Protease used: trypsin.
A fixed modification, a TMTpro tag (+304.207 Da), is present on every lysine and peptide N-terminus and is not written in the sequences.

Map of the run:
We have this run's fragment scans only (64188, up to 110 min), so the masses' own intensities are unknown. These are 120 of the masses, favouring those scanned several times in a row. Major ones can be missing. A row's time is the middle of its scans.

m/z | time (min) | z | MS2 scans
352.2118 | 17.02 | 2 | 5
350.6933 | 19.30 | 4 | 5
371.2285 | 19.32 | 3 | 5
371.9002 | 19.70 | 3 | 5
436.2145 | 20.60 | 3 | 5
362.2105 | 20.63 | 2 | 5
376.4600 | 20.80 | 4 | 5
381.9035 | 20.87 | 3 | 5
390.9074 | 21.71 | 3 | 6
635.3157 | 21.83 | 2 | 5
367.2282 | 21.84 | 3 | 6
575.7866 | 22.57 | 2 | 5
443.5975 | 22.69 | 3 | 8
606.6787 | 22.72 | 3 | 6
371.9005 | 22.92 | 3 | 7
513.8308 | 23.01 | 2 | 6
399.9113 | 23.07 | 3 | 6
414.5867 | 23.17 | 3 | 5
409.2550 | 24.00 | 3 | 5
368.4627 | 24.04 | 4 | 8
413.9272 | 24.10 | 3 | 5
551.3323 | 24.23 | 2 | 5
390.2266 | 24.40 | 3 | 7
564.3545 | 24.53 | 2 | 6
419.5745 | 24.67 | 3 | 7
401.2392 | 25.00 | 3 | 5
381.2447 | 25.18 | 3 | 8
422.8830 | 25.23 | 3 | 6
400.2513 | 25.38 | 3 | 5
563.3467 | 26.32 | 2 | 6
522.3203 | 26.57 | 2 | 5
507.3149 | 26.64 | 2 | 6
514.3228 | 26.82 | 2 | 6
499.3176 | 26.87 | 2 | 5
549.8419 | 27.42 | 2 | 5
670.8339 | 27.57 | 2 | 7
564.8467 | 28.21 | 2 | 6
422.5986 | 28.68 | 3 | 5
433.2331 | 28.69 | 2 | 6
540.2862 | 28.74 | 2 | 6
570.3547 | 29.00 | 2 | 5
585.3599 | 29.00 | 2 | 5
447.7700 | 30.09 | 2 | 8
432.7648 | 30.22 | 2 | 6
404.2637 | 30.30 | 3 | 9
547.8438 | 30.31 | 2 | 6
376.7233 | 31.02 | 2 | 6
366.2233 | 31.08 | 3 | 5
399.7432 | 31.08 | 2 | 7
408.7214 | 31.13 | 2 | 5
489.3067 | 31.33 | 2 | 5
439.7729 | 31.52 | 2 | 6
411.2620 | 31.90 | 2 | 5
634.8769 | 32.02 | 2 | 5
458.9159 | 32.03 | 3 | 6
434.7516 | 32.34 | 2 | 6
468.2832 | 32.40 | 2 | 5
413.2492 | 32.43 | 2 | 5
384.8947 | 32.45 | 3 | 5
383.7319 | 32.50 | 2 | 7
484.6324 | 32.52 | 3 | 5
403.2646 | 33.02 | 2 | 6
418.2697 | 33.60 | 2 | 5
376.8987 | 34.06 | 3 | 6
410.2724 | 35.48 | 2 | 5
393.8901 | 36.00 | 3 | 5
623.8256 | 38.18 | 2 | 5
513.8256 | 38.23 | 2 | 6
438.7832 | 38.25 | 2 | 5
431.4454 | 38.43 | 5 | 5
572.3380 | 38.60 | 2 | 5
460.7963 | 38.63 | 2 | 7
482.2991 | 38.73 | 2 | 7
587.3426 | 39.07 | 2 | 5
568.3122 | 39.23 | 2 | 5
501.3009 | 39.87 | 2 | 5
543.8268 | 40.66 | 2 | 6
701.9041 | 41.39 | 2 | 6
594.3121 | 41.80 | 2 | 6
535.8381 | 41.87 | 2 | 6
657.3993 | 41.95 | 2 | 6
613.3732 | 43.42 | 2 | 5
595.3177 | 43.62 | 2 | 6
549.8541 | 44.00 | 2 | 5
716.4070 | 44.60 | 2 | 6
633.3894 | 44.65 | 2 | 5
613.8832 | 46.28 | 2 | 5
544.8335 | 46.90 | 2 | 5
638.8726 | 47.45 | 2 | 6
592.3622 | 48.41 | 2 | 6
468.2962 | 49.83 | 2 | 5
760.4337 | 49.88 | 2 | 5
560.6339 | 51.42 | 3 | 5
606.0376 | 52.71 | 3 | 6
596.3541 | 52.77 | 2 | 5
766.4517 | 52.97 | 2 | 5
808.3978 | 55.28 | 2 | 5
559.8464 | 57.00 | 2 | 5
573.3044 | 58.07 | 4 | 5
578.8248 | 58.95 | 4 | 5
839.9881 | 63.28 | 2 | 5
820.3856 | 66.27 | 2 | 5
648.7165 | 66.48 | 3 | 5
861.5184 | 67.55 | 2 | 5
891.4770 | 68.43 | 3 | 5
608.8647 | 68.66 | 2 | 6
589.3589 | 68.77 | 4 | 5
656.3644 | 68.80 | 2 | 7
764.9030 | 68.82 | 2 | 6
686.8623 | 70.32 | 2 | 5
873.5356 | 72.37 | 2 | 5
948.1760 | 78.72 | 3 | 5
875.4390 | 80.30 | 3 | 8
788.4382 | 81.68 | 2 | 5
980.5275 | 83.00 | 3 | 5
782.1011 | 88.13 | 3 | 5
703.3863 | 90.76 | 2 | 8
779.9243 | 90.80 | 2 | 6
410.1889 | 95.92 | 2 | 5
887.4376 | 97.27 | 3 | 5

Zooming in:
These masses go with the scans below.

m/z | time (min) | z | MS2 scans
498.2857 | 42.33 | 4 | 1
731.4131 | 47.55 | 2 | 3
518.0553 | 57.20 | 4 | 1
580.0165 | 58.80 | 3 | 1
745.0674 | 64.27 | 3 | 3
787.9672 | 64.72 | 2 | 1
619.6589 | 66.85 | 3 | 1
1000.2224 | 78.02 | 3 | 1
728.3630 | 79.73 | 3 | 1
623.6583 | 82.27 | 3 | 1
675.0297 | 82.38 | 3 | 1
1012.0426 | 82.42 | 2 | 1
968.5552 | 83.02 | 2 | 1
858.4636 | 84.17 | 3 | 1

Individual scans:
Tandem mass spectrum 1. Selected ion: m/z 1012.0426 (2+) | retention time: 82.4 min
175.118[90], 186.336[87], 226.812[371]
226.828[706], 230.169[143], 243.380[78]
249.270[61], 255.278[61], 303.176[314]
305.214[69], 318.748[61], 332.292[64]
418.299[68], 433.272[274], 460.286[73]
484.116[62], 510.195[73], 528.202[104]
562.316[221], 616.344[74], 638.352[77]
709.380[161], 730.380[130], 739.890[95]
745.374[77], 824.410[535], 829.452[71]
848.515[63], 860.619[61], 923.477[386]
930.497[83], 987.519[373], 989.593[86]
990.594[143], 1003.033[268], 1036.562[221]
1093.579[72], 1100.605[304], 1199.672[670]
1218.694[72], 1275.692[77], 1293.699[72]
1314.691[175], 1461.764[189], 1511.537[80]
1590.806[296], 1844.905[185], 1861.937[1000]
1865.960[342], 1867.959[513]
Peaks accounted for:
  175.118 y1
  303.176 y2
  616.344 y5
  730.380 y6
  829.452 y7
  930.497 y8
  987.519 y9
  1100.605 y10
  1199.672 y11
  1314.691 y12
  1461.764 y13
  1590.806 y14
  433.272 b1
  562.316 b2
  709.380 b3
  824.410 b4
  923.477 b5
  1036.562 b6
  1093.579 b7
  1293.699 b9
  1275.692 b9-H2O
  1003.033 precursor-H2O^2
  305.214 tag ion
Best candidate: QEFDVIGTVNALEQR [very high]

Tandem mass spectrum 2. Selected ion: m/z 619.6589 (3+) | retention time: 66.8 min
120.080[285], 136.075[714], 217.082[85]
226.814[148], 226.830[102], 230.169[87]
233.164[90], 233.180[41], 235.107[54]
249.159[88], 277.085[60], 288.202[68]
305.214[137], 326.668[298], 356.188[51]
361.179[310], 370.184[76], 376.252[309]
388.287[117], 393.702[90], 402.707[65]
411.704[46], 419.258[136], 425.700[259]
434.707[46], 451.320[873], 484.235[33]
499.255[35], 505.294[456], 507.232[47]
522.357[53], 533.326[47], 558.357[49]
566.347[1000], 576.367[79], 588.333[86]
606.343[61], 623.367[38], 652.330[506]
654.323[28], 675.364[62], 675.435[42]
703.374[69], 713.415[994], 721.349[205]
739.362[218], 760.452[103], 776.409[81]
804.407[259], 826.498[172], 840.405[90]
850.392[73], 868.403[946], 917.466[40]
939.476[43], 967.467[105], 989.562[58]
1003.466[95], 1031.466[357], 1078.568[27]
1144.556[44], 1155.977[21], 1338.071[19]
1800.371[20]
Peaks accounted for:
  451.320 y1
  566.347 y2
  713.415 y3
  826.498 y4
  989.562 y5
  376.252 b1
  505.294 b2
  652.330 b3
  739.362 b4
  868.403 b5
  1031.466 b6
  1144.556 b7
  588.333 b3-CH4SO
  675.364 b4-CH4SO
  721.349 b4-H2O
  804.407 b5-CH4SO
  850.392 b5-H2O
  967.467 b6-CH4SO
  840.405 a5
  1003.466 a6
  217.082 int. SE
  277.085 int. EM[+15.9949]
  120.080 imm F
  136.075 imm Y
  305.214 tag ion
Best candidate: AEM[+15.9949]SEYLFDK [very high]

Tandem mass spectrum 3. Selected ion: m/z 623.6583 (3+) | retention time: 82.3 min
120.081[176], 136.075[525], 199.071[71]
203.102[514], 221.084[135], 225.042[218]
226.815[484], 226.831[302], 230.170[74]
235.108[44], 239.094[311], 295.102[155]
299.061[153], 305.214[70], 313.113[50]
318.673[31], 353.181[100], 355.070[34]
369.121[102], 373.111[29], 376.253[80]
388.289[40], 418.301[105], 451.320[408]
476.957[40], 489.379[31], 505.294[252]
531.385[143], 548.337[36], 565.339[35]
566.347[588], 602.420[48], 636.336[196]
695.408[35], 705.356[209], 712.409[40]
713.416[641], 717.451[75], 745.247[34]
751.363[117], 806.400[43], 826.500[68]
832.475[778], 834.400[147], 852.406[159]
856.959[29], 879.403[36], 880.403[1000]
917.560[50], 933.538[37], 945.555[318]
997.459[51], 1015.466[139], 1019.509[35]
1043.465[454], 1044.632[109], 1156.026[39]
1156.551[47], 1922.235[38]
Compared with scan 2, this peptide measures about 12.00 Da heavier. The peaks in common include that scan's b1, b2, y1, y2, y3 and y4. Shifted by that mass: scan 2's b4 to 751.363, b5 to 880.403, b6 to 1043.465, b7 to 1156.551.
Peaks accounted for:
  451.320 y1
  566.347 y2
  713.416 y3
  826.500 y4
  376.253 b1
  505.294 b2
  636.336 b3
  751.363 b4
  880.403 b5
  1043.465 b6
  1156.551 b7
  548.337 y2-H2O
  695.408 y3-H2O
  852.406 a5
  1015.466 a6
  120.081 imm F
  136.075 imm Y
  305.214 tag ion
Best candidate: AEMS[+27.9949]EYLFDK [moderate]

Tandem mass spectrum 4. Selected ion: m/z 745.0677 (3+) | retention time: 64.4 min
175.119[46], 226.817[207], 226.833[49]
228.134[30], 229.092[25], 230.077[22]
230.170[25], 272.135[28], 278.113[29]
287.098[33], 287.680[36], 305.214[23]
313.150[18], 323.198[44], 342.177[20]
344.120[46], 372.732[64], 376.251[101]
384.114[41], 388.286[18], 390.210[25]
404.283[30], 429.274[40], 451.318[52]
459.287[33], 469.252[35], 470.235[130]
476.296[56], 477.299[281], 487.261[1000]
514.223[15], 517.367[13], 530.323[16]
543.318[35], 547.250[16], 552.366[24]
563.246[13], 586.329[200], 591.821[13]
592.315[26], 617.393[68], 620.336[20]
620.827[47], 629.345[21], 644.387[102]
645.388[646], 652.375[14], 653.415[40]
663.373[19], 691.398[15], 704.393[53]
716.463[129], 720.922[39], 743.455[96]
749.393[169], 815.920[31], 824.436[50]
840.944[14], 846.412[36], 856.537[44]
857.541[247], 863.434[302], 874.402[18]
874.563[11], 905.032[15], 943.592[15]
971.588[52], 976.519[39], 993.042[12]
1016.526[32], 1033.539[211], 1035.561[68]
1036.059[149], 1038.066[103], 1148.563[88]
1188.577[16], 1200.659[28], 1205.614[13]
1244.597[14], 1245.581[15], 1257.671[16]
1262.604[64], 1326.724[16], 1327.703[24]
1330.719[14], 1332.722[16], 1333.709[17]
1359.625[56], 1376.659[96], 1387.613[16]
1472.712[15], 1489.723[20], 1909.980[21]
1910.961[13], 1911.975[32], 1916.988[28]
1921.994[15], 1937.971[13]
Peaks accounted for:
  175.119 y1
  390.210 y3
  487.261 y4
  586.329 y5
  749.393 y6
  863.434 y7
  976.519 y8
  1033.539 y9
  1148.563 y10
  1262.604 y11
  1376.659 y12
  1489.723 y13
  376.251 b1
  477.299 b2
  645.388 b4
  857.541 b6
  971.588 b7
  1200.659 b9
  1257.671 b10
  272.135 y2-NH3
  469.252 y4-H2O
  470.235 y4-NH3
  846.412 y7-NH3
  1244.597 y11-H2O
  1245.581 y11-NH3
  1359.625 y12-NH3
  1472.712 y13-NH3
  459.287 b2-H2O
  617.393 a4
  943.592 a7
  228.134 int. IN
  229.092 int. NN
  230.077 int. ND
  278.113 int. NY
  287.098 int. NDG
  313.150 int. PTN
  342.177 int. INN
  344.120 int. NND
  305.214 tag ion
Best candidate: ATPAVINNDGLNYVPTNR [very high]

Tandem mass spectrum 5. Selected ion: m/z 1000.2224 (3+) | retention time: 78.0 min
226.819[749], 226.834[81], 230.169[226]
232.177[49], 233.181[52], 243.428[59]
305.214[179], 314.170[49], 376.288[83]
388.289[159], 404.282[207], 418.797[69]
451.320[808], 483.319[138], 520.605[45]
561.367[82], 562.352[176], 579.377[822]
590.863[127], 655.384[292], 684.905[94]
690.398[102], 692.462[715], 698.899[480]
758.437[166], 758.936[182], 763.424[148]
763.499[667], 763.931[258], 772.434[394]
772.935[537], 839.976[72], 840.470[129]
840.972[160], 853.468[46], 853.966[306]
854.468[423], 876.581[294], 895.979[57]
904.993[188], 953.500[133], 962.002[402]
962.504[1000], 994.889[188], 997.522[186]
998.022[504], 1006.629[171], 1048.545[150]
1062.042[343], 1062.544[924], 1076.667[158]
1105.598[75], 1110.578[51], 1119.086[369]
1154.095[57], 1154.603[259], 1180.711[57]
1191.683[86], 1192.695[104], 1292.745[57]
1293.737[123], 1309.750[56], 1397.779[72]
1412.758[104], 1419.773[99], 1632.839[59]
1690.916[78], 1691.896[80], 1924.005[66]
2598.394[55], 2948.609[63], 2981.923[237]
Peaks accounted for:
  451.320 y1
  579.377 y2
  692.462 y3
  763.499 y4
  876.581 y5
  1076.667 y7
  1191.683 y8
  1292.745 y9
  404.282 b1
  418.797 b2^2
  483.319 b3^2
  1180.711 b5
  590.863 b5^2
  1309.750 b6
  655.384 b6^2
  698.899 b7^2
  772.434 b8^2
  853.966 b9^2
  962.002 b11^2
  997.522 b12^2
  1062.042 b13^2
  1154.095 b15^2
  561.367 y2-H2O
  562.352 y2-NH3
  763.424 b8-H2O^2
  895.979 b10-NH3^2
  376.288 a1
  314.170 int. AEL
  305.214 tag ion
  763.931 b8-H2O^2 M+1
  772.935 b8^2 M+1
  854.468 b9^2 M+1
  1192.695 y8 M+1
Best candidate: VKESQESFYTDAELALQK [very high]

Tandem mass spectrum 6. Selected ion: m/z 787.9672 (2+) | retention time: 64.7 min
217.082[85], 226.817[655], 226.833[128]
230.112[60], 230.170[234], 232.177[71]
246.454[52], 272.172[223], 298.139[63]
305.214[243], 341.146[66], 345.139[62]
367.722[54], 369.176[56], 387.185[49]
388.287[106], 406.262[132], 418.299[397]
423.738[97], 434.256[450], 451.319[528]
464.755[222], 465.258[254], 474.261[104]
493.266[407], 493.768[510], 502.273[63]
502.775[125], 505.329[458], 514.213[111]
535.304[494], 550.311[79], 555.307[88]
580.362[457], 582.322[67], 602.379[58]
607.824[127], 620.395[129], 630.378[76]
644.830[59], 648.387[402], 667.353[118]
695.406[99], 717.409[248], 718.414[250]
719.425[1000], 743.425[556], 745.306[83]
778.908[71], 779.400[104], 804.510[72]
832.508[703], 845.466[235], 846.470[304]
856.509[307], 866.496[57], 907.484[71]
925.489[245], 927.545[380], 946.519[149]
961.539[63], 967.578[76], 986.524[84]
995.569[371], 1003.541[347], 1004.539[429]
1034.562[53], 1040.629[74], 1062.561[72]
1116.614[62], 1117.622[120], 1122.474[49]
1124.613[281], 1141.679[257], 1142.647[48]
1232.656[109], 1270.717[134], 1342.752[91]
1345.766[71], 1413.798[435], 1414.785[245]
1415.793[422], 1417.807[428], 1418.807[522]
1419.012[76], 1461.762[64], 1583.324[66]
Peaks accounted for:
  451.319 y1
  580.362 y2
  743.425 y3
  856.509 y4
  927.545 y5
  1040.629 y6
  1141.679 y7
  434.256 b1
  535.304 b2
  648.387 b3
  719.425 b4
  832.508 b5
  995.569 b6
  1124.613 b7
  630.378 b3-H2O
  406.262 a1
  620.395 a3
  804.510 a5
  967.578 a6
  305.214 tag ion
Best candidate: ETIALYEK [very high]

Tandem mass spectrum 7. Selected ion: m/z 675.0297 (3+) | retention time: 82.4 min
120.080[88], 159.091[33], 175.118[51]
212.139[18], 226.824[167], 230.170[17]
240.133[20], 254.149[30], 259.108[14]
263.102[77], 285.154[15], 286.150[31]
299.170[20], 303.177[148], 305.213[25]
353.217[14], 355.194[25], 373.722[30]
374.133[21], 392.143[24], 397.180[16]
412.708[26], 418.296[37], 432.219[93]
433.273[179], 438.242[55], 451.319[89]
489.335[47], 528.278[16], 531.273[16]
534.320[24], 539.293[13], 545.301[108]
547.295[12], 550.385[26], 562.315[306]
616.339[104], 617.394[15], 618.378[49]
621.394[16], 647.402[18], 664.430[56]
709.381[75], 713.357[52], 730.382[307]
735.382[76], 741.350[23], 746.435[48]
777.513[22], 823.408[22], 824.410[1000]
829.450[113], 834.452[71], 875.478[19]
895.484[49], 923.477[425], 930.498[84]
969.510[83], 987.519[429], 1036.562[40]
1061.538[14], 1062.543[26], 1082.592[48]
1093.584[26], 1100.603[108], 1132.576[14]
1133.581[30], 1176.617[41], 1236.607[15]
Same neutral mass as scan 1, in a different charge state and at about the same time. The peaks in common include that scan's y1, y2, y5, y6, y7, y8, y9 and y10.
Peaks accounted for:
  175.118 y1
  303.177 y2
  432.219 y3
  545.301 y4
  616.339 y5
  730.382 y6
  829.450 y7
  930.498 y8
  987.519 y9
  1100.603 y10
  433.273 b1
  562.315 b2
  709.381 b3
  824.410 b4
  923.477 b5
  1036.562 b6
  1093.584 b7
  286.150 y2-NH3
  528.278 y4-NH3
  713.357 y6-NH3
  969.510 y9-H2O
  1082.592 y10-H2O
  1176.617 b8-H2O
  534.320 a2
  895.484 a5
  263.102 int. FD
  285.154 int. VNA
  299.170 int. NAL
  374.133 int. EFD-H2O
  392.143 int. EFD
  120.080 imm F
  305.213 tag ion
Best candidate: QEFDVIGTVNALEQR [very high]

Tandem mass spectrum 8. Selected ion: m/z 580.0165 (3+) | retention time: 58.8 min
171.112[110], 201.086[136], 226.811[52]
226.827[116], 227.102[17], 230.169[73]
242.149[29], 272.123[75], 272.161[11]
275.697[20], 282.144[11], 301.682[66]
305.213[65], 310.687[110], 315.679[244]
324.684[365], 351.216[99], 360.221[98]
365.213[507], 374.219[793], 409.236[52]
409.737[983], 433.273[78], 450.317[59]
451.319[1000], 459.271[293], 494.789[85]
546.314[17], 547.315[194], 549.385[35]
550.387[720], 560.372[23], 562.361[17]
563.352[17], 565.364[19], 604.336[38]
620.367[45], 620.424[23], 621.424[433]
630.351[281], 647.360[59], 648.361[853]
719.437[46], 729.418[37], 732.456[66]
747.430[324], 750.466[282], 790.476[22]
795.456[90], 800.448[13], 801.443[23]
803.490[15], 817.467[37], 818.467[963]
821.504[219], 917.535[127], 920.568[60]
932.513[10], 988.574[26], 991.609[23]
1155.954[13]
Peaks accounted for:
  451.319 y1
  550.387 y2
  275.697 y2^2
  621.424 y3
  750.466 y4
  821.504 y5
  920.568 y6
  991.609 y7
  433.273 b2
  547.315 b3
  648.361 b4
  747.430 b5
  818.467 b6
  917.535 b7
  988.574 b8
  732.456 y4-H2O
  803.490 y5-H2O
  630.351 b4-H2O
  729.418 b5-H2O
  801.443 b6-NH3
  620.367 a4
  719.437 a5
  790.476 a6
  171.112 int. VA
  201.086 int. AE
  242.149 int. AVA
  272.123 int. AEA
  272.161 int. TVA
  305.213 tag ion
Best candidate: GANTVAVAEAVK [very high]

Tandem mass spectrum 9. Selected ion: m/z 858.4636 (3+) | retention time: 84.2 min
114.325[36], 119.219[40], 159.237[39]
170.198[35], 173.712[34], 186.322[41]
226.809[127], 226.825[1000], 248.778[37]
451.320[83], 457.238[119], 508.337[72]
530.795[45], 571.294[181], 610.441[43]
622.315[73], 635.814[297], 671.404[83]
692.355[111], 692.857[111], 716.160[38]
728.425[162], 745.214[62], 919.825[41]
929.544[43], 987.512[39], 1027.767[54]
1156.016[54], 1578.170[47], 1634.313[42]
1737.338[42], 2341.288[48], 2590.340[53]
Peaks accounted for:
  451.320 y1
  508.337 y2
  671.404 y3
  728.425 y4
  457.238 b6^2
  571.294 b8^2
  635.814 b9^2
  692.355 b10^2
  692.857 b10^2 M+1
Best candidate: DHGLADLDELYVTVGYGK [low] / DHGIADLDELYVTVGYGK [very low]

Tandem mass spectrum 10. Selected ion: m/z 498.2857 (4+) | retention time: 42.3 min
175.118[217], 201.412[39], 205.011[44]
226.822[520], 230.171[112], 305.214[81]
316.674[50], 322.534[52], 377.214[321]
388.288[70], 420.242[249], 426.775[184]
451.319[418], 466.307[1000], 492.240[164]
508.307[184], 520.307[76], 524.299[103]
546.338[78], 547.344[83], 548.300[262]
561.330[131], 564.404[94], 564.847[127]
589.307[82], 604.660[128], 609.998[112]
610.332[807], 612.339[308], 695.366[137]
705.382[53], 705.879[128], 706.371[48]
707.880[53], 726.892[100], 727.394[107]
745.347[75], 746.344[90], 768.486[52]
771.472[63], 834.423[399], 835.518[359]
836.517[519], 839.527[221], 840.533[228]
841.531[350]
Peaks accounted for:
  175.118 y1
  377.214 y3
  492.240 y4
  524.299 y10^3
  420.242 b1
  426.775 b2^2
  508.307 b3^2
  564.847 b4^2
  746.344 y6-NH3
  835.518 b2-NH3
  305.214 tag ion
Best candidate: DKYIVRDDTTR [very high]

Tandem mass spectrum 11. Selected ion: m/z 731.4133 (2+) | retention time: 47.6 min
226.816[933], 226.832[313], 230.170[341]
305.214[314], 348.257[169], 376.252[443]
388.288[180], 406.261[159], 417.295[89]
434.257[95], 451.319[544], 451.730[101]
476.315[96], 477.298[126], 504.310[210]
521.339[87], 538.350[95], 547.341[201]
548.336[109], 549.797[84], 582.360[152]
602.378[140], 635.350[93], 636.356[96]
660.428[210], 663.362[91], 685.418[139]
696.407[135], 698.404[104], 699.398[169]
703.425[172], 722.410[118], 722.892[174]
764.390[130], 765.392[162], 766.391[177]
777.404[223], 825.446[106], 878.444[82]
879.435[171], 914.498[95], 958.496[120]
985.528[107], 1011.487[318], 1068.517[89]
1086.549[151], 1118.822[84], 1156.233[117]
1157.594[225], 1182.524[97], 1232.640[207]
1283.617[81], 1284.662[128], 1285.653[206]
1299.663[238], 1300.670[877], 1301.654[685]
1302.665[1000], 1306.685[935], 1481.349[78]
Peaks accounted for:
  451.319 y1
  538.350 y2
  685.418 y3
  985.528 y6
  406.261 b1
  477.298 b2
  548.336 b3
  663.362 b4
  777.404 b5
  722.410 precursor-H2O^2
  722.892 precursor-NH3^2
  305.214 tag ion
Best candidate: TAAN[+0.9840]NFSK [moderate] / TAANN[+0.9840]FSK [very low]

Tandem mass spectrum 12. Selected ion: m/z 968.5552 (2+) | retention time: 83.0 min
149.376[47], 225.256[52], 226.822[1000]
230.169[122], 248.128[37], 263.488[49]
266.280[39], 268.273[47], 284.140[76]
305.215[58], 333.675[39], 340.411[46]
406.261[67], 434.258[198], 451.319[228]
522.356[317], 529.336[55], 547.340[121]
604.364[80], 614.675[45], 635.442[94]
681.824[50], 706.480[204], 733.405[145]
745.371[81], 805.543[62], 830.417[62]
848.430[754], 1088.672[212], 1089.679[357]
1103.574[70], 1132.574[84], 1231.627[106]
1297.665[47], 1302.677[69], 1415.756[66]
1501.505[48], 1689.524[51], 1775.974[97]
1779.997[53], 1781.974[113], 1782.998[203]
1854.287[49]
Peaks accounted for:
  451.319 y1
  522.356 y2
  635.442 y3
  706.480 y4
  805.543 y5
  1088.672 y7
  434.258 b1
  547.340 b2
  604.364 b3
  733.405 b4
  848.430 b5
  529.336 b2-H2O
  830.417 b5-H2O
  406.261 a1
  284.140 int. PW
  305.215 tag ion
Best candidate: Q[+0.9840]LGEDPWVAIAK [very high]

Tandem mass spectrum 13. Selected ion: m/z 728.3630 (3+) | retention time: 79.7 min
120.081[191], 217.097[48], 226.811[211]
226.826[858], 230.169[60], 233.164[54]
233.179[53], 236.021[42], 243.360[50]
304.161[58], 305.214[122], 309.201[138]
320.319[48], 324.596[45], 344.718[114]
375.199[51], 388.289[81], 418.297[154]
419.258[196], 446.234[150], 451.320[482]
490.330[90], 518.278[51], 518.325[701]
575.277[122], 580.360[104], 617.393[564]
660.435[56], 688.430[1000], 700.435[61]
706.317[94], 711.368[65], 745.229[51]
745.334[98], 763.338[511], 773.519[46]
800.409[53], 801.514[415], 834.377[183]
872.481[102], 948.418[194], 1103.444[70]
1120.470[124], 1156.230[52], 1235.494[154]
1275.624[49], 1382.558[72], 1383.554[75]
Peaks accounted for:
  304.161 y2
  375.199 y3
  446.234 y4
  575.277 y5
  706.317 y6
  763.338 y7
  834.377 y8
  948.418 y9
  1120.470 y11
  1235.494 y12
  1382.558 y13
  419.258 b1
  518.325 b2
  617.393 b3
  688.430 b4
  801.514 b5
  745.334 y7-H2O
  1103.444 y11-NH3
  490.330 a2
  660.435 a4
  773.519 a5
  120.081 imm F
  305.214 tag ion
  1383.554 y13 M+1
Best candidate: NVVALFDGDNAGMEAAER [very high]

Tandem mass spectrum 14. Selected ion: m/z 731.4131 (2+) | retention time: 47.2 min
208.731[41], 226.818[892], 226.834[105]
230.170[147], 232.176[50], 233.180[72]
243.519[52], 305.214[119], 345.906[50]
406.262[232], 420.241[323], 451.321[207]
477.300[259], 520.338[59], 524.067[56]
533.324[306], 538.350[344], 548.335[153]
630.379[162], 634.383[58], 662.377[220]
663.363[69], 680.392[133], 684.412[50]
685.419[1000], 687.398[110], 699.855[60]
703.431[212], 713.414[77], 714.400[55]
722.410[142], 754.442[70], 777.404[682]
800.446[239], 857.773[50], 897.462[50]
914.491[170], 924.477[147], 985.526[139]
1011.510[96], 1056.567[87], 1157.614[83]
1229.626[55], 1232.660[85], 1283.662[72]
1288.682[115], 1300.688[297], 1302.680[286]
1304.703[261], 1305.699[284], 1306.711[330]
Peaks accounted for:
  451.321 y1
  538.350 y2
  685.419 y3
  800.446 y4
  914.491 y5
  985.526 y6
  1056.567 y7
  406.262 b1
  477.300 b2
  548.335 b3
  662.377 b4
  777.404 b5
  924.477 b6
  1011.510 b7
  897.462 y5-NH3
  520.338 a3
  634.383 a4
  722.410 precursor-H2O^2
  305.214 tag ion
Best candidate: TAANN[+0.9840]FSK [very high]

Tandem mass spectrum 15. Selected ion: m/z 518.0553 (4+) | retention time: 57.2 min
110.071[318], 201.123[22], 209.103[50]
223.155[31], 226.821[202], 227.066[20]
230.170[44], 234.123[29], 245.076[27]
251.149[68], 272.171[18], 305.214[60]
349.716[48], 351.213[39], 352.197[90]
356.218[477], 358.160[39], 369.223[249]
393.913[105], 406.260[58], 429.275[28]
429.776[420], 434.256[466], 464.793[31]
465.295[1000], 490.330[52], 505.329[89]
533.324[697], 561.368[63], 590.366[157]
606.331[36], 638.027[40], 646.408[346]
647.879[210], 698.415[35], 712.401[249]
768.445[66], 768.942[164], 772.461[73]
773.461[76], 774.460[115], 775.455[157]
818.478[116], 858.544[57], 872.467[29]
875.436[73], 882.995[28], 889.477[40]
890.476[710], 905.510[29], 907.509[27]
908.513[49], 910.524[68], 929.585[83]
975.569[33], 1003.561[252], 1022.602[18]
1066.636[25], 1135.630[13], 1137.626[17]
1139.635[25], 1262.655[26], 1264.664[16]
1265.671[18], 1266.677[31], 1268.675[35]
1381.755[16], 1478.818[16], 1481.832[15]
Peaks accounted for:
  272.171 y2
  369.223 y3
  858.544 y5
  429.776 y5^2
  929.585 y6
  465.295 y6^2
  1066.636 y7
  356.218 y7^3
  590.366 y8^2
  393.913 y8^3
  647.879 y9^2
  712.401 y10^2
  768.942 y11^2
  818.478 y12^2
  434.256 b1
  533.324 b2
  646.408 b3
  775.455 b4
  890.476 b5
  1003.561 b6
  606.331 b8^2
  1268.675 b9
  351.213 y3-H2O
  352.197 y3-NH3
  872.467 b5-H2O
  406.260 a1
  505.329 a2
  975.569 a6
  209.103 int. HA
  223.155 int. LH-CO
  227.066 int. ED-H2O
  245.076 int. ED
  251.149 int. LH
  358.160 int. LED
  490.330 int. GK
  561.368 int. AGK
  110.071 imm H
  305.214 tag ion
Best candidate: EVLEDLHAGKPPR [very high]

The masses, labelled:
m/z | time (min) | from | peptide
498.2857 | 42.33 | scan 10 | DKYIVRDDTTR
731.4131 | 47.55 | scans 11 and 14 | TAANN[+0.9840]FSK
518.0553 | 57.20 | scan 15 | EVLEDLHAGKPPR
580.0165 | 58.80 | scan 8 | GANTVAVAEAVK
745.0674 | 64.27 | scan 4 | ATPAVINNDGLNYVPTNR
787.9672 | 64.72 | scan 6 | ETIALYEK
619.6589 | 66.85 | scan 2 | AEM[+15.9949]SEYLFDK
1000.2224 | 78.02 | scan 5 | VKESQESFYTDAELALQK
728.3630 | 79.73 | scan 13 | NVVALFDGDNAGMEAAER
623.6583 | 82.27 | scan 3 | AEMS[+27.9949]EYLFDK (uncertain)
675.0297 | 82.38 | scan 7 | QEFDVIGTVNALEQR
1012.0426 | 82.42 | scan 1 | QEFDVIGTVNALEQR
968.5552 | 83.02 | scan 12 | Q[+0.9840]LGEDPWVAIAK
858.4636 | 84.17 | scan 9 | DHGLADLDELYVTVGYGK (I or L uncertain)